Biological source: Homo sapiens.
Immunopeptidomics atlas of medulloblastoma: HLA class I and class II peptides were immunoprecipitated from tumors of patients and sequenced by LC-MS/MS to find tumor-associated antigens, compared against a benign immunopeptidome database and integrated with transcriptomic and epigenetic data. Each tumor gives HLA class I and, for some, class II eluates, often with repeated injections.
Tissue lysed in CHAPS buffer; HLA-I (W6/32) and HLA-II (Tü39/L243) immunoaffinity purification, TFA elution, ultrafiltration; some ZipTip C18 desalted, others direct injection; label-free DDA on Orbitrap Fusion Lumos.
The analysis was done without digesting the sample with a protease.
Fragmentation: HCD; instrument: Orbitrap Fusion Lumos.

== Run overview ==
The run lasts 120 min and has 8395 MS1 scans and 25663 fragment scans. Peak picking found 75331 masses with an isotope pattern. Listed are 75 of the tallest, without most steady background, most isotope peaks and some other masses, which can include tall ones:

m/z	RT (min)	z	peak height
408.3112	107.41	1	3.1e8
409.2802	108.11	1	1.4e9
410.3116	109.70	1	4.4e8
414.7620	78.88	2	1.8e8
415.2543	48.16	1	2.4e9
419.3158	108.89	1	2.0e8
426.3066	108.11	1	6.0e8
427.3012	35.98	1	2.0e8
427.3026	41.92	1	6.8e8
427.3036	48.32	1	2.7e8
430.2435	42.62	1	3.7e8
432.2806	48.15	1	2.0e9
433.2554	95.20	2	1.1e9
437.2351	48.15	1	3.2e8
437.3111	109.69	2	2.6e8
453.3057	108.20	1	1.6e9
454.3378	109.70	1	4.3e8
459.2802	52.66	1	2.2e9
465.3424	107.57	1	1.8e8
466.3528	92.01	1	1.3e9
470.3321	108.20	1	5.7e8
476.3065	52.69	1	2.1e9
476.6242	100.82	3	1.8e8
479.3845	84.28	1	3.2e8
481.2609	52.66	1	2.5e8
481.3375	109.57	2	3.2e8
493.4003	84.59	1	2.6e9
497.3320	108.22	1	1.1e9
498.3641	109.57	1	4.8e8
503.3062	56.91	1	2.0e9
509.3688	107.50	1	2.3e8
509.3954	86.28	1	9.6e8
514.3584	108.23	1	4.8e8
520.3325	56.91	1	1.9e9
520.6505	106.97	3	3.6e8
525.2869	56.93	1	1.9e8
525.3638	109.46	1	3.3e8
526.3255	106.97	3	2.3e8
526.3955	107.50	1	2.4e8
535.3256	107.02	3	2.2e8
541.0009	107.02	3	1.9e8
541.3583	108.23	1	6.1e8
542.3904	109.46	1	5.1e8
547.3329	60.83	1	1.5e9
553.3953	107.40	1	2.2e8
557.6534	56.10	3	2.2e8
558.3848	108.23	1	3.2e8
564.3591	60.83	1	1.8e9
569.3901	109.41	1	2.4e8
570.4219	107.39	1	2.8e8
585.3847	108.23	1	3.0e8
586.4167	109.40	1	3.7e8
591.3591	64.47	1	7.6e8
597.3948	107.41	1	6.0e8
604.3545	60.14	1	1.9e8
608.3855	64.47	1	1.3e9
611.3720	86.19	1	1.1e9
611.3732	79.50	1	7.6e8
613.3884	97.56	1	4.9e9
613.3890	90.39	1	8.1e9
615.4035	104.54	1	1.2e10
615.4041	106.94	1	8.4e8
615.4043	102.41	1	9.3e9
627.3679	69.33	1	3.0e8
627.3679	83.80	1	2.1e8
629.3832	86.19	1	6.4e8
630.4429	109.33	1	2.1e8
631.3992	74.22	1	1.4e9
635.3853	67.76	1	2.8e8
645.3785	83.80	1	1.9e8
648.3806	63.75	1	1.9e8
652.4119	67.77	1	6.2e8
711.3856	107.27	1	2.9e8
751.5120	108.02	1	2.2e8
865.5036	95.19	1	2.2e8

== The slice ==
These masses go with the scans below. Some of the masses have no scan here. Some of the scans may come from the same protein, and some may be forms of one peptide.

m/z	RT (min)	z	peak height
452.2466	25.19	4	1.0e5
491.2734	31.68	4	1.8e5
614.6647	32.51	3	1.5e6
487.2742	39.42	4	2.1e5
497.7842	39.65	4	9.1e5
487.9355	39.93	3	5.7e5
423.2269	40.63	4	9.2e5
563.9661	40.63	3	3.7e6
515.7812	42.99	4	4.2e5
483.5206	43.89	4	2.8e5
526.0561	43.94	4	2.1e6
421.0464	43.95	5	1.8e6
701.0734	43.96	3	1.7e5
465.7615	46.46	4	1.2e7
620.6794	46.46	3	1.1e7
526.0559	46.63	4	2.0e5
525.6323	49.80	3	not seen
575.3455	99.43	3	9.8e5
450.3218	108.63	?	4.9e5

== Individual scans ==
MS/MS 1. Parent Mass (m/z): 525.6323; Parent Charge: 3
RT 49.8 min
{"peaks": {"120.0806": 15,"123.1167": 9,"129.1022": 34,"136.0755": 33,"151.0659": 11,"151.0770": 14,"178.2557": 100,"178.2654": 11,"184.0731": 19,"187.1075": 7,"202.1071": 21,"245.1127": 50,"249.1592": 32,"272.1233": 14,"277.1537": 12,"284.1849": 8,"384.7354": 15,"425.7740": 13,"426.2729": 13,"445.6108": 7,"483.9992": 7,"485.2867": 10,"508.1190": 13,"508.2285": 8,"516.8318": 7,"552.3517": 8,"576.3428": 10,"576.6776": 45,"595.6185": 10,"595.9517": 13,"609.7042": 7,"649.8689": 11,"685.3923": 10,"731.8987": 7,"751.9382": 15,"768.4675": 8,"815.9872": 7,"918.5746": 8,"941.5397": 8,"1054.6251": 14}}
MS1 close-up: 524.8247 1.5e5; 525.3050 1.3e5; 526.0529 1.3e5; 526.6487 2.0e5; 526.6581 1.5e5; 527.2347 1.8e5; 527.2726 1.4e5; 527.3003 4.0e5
Interpretation: LYLSKNQLKELPE (confidence 0.60); alternatively other (confidence 0.40)
Protein: Decorin (DCN, P07585), if the peptide is right
Peak identities: 136.0755 -> immonium Y, 245.1127 -> y2+, 249.1592 -> a2+, 277.1537 -> b2+, 649.8689 -> y11++

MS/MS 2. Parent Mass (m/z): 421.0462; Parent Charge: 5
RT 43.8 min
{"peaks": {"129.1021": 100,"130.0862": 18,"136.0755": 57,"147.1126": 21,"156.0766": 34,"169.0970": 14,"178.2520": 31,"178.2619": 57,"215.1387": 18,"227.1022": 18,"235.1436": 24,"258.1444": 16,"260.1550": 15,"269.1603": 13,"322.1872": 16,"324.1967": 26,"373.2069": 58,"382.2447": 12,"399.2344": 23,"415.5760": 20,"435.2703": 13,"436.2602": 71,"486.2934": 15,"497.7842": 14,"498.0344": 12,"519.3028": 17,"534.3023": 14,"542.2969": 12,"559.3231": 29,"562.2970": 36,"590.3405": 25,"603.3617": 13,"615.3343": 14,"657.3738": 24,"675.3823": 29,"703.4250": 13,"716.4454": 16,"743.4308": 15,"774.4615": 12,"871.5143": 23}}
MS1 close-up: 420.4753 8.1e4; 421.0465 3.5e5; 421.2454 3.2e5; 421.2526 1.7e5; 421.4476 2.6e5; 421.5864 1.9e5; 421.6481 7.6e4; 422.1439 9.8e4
Interpretation: LERLYLSKNQLKELPEK (confidence 0.99)
Protein: Decorin (DCN, P07585)
Peak identities: 129.1021 -> y1-H2O+, 130.0862 -> y1-NH3+, 136.0755 -> immonium Y, 147.1126 -> y1+, 215.1387 -> a2+, 258.1444 -> y2-H2O+, 373.2069 -> y3+, 399.2344 -> b3+, 486.2934 -> y4+, 559.3231 -> b9++, 562.2970 -> int ERLY, 615.3343 -> y5+, 657.3738 -> y11++, 675.3823 -> b5+, 743.4308 -> y6+

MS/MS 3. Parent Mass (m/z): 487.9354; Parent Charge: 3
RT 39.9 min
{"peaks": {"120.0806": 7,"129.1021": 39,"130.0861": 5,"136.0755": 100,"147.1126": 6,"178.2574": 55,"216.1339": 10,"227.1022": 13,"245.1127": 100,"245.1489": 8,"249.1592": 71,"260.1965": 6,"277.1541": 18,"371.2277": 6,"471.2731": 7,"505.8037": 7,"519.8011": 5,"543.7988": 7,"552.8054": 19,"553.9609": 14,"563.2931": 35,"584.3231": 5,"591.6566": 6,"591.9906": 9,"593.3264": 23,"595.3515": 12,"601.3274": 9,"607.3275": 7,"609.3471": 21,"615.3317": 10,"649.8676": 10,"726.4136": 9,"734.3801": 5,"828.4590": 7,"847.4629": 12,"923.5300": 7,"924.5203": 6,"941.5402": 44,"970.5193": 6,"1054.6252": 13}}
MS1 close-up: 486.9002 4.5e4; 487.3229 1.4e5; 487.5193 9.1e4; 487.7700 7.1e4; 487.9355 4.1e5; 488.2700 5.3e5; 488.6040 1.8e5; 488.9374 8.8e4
Interpretation: YLSKNQLKELPE (confidence 0.98)
Protein: Decorin (DCN, P07585)
Peak identities: 136.0755 -> immonium Y, 216.1339 -> int SK, 227.1022 -> y2-H2O+, 245.1127 -> y2+, 249.1592 -> a2+, 277.1541 -> b2+, 371.2277 -> int LKE, 543.7988 -> b9-H2O++, 552.8054 -> b9++, 584.3231 -> y10-H2O++, 593.3264 -> y10++, 609.3471 -> b10++, 615.3317 -> y5+, 649.8676 -> y11++, 734.3801 -> b6+, 847.4629 -> b7+, 970.5193 -> y8+

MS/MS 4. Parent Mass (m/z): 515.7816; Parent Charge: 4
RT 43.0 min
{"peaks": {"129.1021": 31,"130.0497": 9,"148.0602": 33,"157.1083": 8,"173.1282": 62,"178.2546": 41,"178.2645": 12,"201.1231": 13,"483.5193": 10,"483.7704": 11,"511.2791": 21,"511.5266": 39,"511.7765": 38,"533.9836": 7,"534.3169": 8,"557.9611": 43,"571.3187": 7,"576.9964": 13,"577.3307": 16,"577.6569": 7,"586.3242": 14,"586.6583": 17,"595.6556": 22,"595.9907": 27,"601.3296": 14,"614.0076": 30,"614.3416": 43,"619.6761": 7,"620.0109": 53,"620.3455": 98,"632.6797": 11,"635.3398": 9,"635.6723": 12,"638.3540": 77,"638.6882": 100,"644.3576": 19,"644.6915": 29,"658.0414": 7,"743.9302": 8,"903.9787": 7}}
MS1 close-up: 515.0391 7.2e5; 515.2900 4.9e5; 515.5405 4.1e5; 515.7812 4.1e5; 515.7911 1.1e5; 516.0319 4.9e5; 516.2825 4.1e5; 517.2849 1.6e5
Interpretation: RPPGFSPFRSSRIGEIKE (confidence 0.70); alternatively other (confidence 0.30)
Protein: Kininogen-1 (KNG1, P01042), if the peptide is right
Peak identities: 130.0497 -> y1-H2O+, 148.0602 -> y1+, 511.2791 -> precursor-H2O++++, 511.5266 -> precursor-NH3++++, 511.7765 -> precursor-NH3++++ isotope, 557.9611 -> b15+++, 595.6556 -> b16+++, 595.9907 -> b16+++ isotope, 635.3398 -> y17+++, 635.6723 -> y17+++ isotope, 638.3540 -> b17+++, 638.6882 -> b17+++ isotope, 903.9787 -> y16++

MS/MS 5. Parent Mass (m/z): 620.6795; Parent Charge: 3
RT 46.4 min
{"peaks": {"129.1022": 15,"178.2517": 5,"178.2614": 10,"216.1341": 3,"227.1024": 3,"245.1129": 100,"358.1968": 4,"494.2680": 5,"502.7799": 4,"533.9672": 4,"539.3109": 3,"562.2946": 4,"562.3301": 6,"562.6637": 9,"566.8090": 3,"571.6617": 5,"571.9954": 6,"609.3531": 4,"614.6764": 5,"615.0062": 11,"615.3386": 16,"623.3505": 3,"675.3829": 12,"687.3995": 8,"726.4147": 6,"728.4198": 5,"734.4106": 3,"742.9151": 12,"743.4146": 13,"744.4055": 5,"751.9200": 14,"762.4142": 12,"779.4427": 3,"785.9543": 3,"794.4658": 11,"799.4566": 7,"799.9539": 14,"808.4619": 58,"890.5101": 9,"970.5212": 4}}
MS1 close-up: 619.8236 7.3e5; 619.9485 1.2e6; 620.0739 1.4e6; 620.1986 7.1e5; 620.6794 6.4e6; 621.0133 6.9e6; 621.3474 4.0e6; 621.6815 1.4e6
Compared with scan 3, this peptide measures about 398.23 Da heavier. Shared peaks include scan 3's y2+, y5+ and y8+. Shifted by that mass, divided by the ion's charge: that scan's b2+ to 675.3829 (b5+ here), b9++ to 751.9200 (b12++ here), b10++ to 808.4619 (b13++ here).
Interpretation: ERLYLSKNQLKELPE (confidence 0.99)
Protein: Decorin (DCN, P07585)
Peak identities: 216.1341 -> int SK, 227.1024 -> y2-H2O+, 245.1129 -> y2+, 358.1968 -> y3+, 494.2680 -> b8-NH3++, 502.7799 -> b8++, 562.2946 -> b4+, 566.8090 -> b9++, 614.6764 -> precursor-H2O+++, 615.0062 -> precursor-NH3+++, 615.3386 -> y5+, 623.3505 -> b10++, 675.3829 -> b5+, 687.3995 -> b11++, 728.4198 -> y6+, 742.9151 -> b12-H2O++, 743.4146 -> b12-H2O++ isotope, 744.4055 -> b6-H2O+, 751.9200 -> b12++, 762.4142 -> b6+, 799.4566 -> b13-H2O++, 799.9539 -> b13-NH3++, 808.4619 -> b13++, 890.5101 -> b7+, 970.5212 -> y8+

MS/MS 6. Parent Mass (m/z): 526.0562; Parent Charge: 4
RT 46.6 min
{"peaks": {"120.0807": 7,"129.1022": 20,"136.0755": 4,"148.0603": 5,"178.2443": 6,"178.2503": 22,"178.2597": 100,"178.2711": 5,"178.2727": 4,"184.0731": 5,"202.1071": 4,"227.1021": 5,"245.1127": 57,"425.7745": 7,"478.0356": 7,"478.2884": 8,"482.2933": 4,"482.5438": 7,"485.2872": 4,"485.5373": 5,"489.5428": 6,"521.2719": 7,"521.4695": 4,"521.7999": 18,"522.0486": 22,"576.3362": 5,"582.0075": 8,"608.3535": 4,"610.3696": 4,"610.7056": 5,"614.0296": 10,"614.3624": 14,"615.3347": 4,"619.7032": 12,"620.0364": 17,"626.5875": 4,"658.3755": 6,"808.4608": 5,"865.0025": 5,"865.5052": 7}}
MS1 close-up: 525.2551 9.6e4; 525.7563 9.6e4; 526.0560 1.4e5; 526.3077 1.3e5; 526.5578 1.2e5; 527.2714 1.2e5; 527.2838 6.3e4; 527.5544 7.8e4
Interpretation: KLERLYLSKNQLKELPE (confidence 0.90)
Protein: Decorin (DCN, P07585)
Peak identities: 136.0755 -> immonium Y, 148.0603 -> y1+, 227.1021 -> y2-H2O+, 245.1127 -> y2+, 521.7999 -> precursor-NH3++++, 522.0486 -> precursor-NH3++++ isotope, 582.0075 -> b14+++, 614.3624 -> b10-H2O++, 615.3347 -> y5+, 619.7032 -> b15+++, 620.0364 -> b15+++ isotope, 658.3755 -> y16+++

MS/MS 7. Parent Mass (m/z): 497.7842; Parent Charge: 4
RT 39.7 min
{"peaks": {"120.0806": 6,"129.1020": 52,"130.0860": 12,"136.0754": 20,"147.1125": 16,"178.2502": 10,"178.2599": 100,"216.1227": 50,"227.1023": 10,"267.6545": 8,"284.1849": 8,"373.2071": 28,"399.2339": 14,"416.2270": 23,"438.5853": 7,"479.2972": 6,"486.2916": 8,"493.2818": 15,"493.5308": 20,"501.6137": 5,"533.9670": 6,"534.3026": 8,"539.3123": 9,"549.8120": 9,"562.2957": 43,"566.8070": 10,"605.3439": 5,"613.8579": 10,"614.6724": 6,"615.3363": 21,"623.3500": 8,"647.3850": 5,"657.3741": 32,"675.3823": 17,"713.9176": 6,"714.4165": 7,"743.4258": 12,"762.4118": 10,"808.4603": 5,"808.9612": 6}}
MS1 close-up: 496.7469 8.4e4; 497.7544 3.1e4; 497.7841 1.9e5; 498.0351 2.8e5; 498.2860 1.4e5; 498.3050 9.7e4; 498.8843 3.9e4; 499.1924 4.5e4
Relative to scan 2, this peptide measures about 113.09 Da lighter. Recurring here: that scan's y1+, y3+, y4+, y5+, y6+ and y11++. Moved by the same mass: that scan's b5+ to 562.2957 (b4+ here).
Interpretation: ERLYLSKNQLKELPEK (confidence 0.99)
Protein: Decorin (DCN, P07585)
Peak identities: 129.1020 -> y1-H2O+, 130.0860 -> y1-NH3+, 136.0754 -> immonium Y, 147.1125 -> y1+, 227.1023 -> int PE, 373.2071 -> y3+, 399.2339 -> b3+, 438.5853 -> y11+++, 486.2916 -> y4+, 493.2818 -> precursor-H2O++++, 493.5308 -> precursor-NH3++++, 501.6137 -> b12+++, 534.3026 -> a4+, 539.3123 -> b13+++, 549.8120 -> y9++, 562.2957 -> b4+, 566.8070 -> b9++, 605.3439 -> y10-NH3++, 613.8579 -> y10++, 614.6724 -> b15+++, 615.3363 -> y5+, 623.3500 -> b10++, 647.3850 -> a5+, 657.3741 -> y11++, 675.3823 -> b5+, 713.9176 -> y12++, 714.4165 -> y12++ isotope, 743.4258 -> y6+, 762.4118 -> b6+, 808.4603 -> b13++, 808.9612 -> b13++ isotope

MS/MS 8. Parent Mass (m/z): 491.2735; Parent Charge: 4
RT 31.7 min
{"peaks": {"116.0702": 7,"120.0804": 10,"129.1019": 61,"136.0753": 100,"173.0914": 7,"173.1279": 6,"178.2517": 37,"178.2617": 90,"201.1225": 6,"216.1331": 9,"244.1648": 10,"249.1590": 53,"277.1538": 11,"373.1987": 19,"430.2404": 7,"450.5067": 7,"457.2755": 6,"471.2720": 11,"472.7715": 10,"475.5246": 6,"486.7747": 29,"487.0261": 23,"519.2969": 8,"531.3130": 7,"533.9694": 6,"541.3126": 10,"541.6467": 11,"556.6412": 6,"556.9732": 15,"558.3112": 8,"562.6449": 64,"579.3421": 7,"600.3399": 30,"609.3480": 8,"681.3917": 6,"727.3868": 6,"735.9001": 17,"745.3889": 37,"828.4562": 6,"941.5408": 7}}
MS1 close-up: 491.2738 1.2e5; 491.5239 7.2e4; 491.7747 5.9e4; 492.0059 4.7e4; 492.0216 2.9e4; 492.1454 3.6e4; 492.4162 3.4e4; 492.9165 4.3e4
Against scan 3, this peptide measures about 500.28 Da heavier. Shared peaks include that scan's b2+ and b10++. Moved by the same mass: that scan's y2+ to 745.3889 (y6+ here).
Interpretation: YLSKNQLKELPEKM[+15.9949]PK (confidence 0.90)
Protein: Decorin (DCN, P07585)
Peak identities: 129.1019 -> y1-H2O+, 136.0753 -> immonium Y, 173.1279 -> int LS-CO, 201.1225 -> int LS, 216.1331 -> int SK, 244.1648 -> y2+, 249.1590 -> a2+, 277.1538 -> b2+, 373.1987 -> y6++, 450.5067 -> y15++++, 486.7747 -> precursor-H2O++++, 487.0261 -> precursor-H2O++++ isotope, 519.2969 -> y4+, 558.3112 -> y9++, 562.6449 -> y14+++, 600.3399 -> y15+++, 609.3480 -> b10++, 681.3917 -> y6-CH4SO+, 735.9001 -> y12++, 745.3889 -> y6+

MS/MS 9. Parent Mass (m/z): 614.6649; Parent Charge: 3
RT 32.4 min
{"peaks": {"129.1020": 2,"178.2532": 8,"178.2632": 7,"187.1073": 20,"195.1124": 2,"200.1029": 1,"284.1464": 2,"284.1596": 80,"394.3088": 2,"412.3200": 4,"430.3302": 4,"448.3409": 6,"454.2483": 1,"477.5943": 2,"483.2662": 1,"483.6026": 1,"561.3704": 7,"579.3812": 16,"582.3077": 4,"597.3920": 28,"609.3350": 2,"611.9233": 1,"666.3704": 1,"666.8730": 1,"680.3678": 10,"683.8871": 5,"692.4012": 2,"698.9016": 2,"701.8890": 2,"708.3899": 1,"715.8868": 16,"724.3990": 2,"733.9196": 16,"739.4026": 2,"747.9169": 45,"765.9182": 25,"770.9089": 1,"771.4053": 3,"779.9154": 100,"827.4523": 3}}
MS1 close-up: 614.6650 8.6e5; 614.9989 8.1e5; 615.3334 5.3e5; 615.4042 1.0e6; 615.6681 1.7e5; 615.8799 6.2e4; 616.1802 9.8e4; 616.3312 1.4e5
Interpretation: APQM[+15.9949]RAAPRPAPVAQPPA (confidence 0.90)
Protein: Coiled-coil-helix-coiled-coil-helix domain-containing protein 2 (CHCHD2, Q9Y6H1) (or a close relative)
Peak identities: 187.1073 -> y2+, 195.1124 -> int PP, 200.1029 -> int AQ, 284.1596 -> y3+, 582.3077 -> b11++, 680.3678 -> b13++, 715.8868 -> b14++, 770.9089 -> b15-H2O++, 771.4053 -> b15-NH3++, 779.9154 -> b15++

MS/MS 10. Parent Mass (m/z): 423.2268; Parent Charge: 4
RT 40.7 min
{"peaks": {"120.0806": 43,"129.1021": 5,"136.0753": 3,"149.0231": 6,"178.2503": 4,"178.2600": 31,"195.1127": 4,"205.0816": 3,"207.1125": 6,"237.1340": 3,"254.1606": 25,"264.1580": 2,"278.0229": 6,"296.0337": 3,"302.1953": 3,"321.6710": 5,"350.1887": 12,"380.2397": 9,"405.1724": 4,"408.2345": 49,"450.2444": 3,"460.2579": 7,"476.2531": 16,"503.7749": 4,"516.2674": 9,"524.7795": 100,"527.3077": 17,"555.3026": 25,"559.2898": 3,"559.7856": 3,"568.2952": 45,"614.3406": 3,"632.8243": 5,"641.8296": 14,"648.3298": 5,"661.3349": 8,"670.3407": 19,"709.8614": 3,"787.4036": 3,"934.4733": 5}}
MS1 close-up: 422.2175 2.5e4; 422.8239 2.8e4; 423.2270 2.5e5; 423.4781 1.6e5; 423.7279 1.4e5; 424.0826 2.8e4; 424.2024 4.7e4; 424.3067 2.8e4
Interpretation: RPPGFSPFRSSRIGE (confidence 0.99)
Protein: Kininogen-1 (KNG1, P01042)
Peak identities: 120.0806 -> immonium F, 195.1127 -> int PP, 205.0816 -> y2+, 237.1340 -> b2-NH3+, 254.1606 -> b2+, 321.6710 -> b6++, 350.1887 -> y9+++, 380.2397 -> a4+, 408.2345 -> b4+, 476.2531 -> y8++, 516.2674 -> y9-NH3++, 524.7795 -> y9++, 527.3077 -> a5+, 555.3026 -> b5+, 559.2898 -> y10-H2O++, 559.7856 -> y10-NH3++, 568.2952 -> y10++, 632.8243 -> y11-H2O++, 641.8296 -> y11++, 648.3298 -> y6+, 661.3349 -> y12-H2O++, 670.3407 -> y12++, 709.8614 -> y13-H2O++, 787.4036 -> y7-NH3+, 934.4733 -> y8-NH3+

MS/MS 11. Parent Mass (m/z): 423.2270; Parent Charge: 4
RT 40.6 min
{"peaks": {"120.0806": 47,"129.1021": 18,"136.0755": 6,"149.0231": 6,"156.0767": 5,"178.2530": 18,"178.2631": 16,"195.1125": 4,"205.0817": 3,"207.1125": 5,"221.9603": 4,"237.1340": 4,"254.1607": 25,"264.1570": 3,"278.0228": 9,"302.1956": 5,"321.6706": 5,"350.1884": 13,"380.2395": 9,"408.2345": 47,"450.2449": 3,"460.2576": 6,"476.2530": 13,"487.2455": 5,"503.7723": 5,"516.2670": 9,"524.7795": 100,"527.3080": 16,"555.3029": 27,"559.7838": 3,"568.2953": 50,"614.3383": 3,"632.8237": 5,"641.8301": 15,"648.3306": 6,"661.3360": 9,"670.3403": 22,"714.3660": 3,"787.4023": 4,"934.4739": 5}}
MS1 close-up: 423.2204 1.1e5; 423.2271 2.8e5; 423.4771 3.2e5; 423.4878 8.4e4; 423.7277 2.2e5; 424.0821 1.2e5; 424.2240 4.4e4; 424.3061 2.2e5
The same precursor as scan 10 and at about the same time. The peaks in common include scan 10's y2+, y6+, y8++, y9++, y9+++, y10++, y11++ and y12++.
Interpretation: RPPGFSPFRSSRIGE (confidence 0.99)
Protein: Kininogen-1 (KNG1, P01042)
Peak identities: 120.0806 -> immonium F, 195.1125 -> int PP, 205.0817 -> y2+, 237.1340 -> b2-NH3+, 254.1607 -> b2+, 321.6706 -> b6++, 350.1884 -> y9+++, 380.2395 -> a4+, 408.2345 -> b4+, 476.2530 -> y8++, 516.2670 -> y9-NH3++, 524.7795 -> y9++, 527.3080 -> a5+, 555.3029 -> b5+, 559.7838 -> y10-NH3++, 568.2953 -> y10++, 632.8237 -> y11-H2O++, 641.8301 -> y11++, 648.3306 -> y6+, 661.3360 -> y12-H2O++, 670.3403 -> y12++, 787.4023 -> y7-NH3+, 934.4739 -> y8-NH3+

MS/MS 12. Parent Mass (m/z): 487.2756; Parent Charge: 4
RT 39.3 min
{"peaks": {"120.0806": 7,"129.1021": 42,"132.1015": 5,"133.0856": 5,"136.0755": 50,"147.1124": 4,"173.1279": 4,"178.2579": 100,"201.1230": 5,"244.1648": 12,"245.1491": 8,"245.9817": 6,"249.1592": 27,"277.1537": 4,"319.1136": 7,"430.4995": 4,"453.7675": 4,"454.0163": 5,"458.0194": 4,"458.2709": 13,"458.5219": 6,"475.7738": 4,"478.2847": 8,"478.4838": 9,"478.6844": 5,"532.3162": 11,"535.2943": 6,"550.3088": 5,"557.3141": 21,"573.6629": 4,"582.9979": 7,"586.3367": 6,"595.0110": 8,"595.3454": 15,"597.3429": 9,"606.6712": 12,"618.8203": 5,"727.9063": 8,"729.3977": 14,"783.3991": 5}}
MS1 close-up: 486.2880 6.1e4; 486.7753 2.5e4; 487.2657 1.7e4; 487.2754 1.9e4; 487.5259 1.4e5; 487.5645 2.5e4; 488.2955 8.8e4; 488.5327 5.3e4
Against scan 8, this peptide measures about 15.99 Da lighter. Shared peaks include that scan's b2+ and y2+. Moved by the same mass, divided by the ion's charge: that scan's y6+ to 729.3977, y9++ to 550.3088, y12++ to 727.9063, y14+++ to 557.3141, y15+++ to 595.0110.
Interpretation: YLSKNQLKELPEKMPK (confidence 0.90)
Protein: Decorin (DCN, P07585)
Peak identities: 129.1021 -> y1-H2O+, 136.0755 -> immonium Y, 147.1124 -> y1+, 244.1648 -> y2+, 249.1592 -> a2+, 277.1537 -> b2+, 550.3088 -> y9++, 557.3141 -> y14+++, 595.0110 -> y15+++, 595.3454 -> y15+++ isotope, 727.9063 -> y12++, 729.3977 -> y6+

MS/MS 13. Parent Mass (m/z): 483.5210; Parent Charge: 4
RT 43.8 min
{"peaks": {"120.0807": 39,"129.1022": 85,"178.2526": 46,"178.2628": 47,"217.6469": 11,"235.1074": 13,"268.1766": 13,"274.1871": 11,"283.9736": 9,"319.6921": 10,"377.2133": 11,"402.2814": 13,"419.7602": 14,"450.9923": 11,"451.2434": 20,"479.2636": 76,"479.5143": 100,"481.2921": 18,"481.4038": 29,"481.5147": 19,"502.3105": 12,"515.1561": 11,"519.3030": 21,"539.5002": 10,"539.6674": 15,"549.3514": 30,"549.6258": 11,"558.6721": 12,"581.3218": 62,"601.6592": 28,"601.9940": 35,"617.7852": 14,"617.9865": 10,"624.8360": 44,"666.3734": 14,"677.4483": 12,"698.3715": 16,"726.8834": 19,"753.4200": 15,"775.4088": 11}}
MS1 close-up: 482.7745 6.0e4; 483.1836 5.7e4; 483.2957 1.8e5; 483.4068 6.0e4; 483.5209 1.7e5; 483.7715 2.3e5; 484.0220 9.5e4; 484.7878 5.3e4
Interpretation: KRPPGFSPFRSSRIGEI (confidence 0.90)
Protein: Kininogen-1 (KNG1, P01042)
Peak identities: 120.0807 -> immonium F, 268.1766 -> b2-NH3+, 479.2636 -> precursor-NH3++++, 479.5143 -> precursor-NH3++++ isotope, 519.3030 -> b5-NH3+, 549.6258 -> y15+++, 581.3218 -> y10++, 601.6592 -> y16+++, 601.9940 -> y16+++ isotope, 624.8360 -> y11++, 666.3734 -> b6-NH3+, 698.3715 -> y12++, 726.8834 -> y13++, 775.4088 -> y14++

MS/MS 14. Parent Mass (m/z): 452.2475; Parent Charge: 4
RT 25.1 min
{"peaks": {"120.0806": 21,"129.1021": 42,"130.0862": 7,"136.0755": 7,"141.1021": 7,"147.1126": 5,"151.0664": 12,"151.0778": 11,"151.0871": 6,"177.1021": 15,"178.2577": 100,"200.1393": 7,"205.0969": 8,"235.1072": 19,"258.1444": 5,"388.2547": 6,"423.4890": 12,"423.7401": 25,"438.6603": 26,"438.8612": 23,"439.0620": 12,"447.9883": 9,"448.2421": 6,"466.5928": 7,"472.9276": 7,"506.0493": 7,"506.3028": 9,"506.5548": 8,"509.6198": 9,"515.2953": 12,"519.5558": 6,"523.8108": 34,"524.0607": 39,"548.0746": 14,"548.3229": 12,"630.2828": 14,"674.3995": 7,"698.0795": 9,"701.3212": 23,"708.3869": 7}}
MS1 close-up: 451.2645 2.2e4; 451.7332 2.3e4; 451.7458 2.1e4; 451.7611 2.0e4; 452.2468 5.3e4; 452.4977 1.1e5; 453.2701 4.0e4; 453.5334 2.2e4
Interpretation: DFKEYHRSVAGKIQK (confidence 0.90)
Protein: SWI/SNF-related matrix-associated actin-dependent regulator of chromatin subfamily A member 2 (SMARCA2, P51531)
Peak identities: 120.0806 -> immonium F, 129.1021 -> y1-H2O+, 130.0862 -> y1-NH3+, 136.0755 -> immonium Y, 147.1126 -> y1+, 235.1072 -> a2+, 258.1444 -> y2-NH3+, 388.2547 -> y3+, 423.4890 -> y14++++, 423.7401 -> y14++++ isotope, 447.9883 -> precursor-NH3++++, 448.2421 -> precursor-NH3++++ isotope, 515.2953 -> y13+++, 708.3869 -> y12++

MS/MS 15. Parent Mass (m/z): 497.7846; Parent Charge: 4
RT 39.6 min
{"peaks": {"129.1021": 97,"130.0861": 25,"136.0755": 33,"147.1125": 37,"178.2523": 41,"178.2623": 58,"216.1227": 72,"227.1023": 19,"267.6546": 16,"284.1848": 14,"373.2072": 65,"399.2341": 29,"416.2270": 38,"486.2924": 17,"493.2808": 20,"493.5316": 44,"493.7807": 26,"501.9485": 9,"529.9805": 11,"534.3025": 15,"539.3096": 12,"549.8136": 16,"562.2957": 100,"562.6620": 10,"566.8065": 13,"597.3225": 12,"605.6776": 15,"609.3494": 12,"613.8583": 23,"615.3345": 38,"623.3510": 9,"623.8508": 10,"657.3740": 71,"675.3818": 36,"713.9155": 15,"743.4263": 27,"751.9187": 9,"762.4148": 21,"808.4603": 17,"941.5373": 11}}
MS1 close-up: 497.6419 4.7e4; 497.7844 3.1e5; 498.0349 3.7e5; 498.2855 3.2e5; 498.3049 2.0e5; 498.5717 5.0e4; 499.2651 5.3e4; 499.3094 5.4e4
The same precursor as scan 7 and at about the same time. The peaks in common include that scan's y3+, y4+, y5+, y6+, y9++, y10++, y11++ and y12++.
Interpretation: ERLYLSKNQLKELPEK (confidence 0.99)
Protein: Decorin (DCN, P07585)
Peak identities: 129.1021 -> y1-H2O+, 130.0861 -> y1-NH3+, 136.0755 -> immonium Y, 147.1125 -> y1+, 227.1023 -> int PE, 373.2072 -> y3+, 399.2341 -> b3+, 486.2924 -> y4+, 493.2808 -> precursor-H2O++++, 493.5316 -> precursor-NH3++++, 493.7807 -> precursor-NH3++++ isotope, 534.3025 -> a4+, 539.3096 -> b13+++, 549.8136 -> y9++, 562.2957 -> b4+, 566.8065 -> b9++, 597.3225 -> y5-H2O+, 613.8583 -> y10++, 615.3345 -> y5+, 623.3510 -> b10++, 623.8508 -> b10++ isotope, 657.3740 -> y11++, 675.3818 -> b5+, 713.9155 -> y12++, 743.4263 -> y6+, 751.9187 -> b12++, 762.4148 -> b6+, 808.4603 -> b13++

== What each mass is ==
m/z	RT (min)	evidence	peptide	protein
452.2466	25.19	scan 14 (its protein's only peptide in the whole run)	DFKEYHRSVAGKIQK	SMARCA2 (rests on one peptide)
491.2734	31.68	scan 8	YLSKNQLKELPEKM[+15.9949]PK	DCN
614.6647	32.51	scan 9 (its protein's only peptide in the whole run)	APQM[+15.9949]RAAPRPAPVAQPPA	CHCHD2 (or a close relative) (rests on one peptide)
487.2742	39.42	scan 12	YLSKNQLKELPEKMPK	DCN
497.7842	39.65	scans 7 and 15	ERLYLSKNQLKELPEK	DCN
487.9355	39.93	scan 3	YLSKNQLKELPE	DCN
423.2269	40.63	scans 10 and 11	RPPGFSPFRSSRIGE	KNG1
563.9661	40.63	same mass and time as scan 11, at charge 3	RPPGFSPFRSSRIGE	KNG1
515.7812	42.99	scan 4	RPPGFSPFRSSRIGEIKE (uncertain)	KNG1, if the peptide is right
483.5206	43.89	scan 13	KRPPGFSPFRSSRIGEI	KNG1
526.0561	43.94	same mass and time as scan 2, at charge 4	LERLYLSKNQLKELPEK	DCN
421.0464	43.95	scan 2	LERLYLSKNQLKELPEK	DCN
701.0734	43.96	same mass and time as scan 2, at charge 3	LERLYLSKNQLKELPEK	DCN
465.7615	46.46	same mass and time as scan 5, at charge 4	ERLYLSKNQLKELPE	DCN
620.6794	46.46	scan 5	ERLYLSKNQLKELPE	DCN
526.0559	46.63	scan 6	KLERLYLSKNQLKELPE	DCN
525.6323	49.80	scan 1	LYLSKNQLKELPE (uncertain)	DCN, if the peptide is right
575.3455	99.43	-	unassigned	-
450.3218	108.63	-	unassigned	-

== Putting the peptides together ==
- Scans 2, 3, 5, 6, 7, 8, 12 and 15: 6 peptides of Decorin (DCN, P07585). These scans cover residues 130-150 of its 359 residues. Scan 1 may belong here too.
- Scans 10, 11 and 13: 2 peptides of Kininogen-1 (KNG1, P01042). These scans cover residues 380-396 of its 644 residues. Scan 4 may belong here too.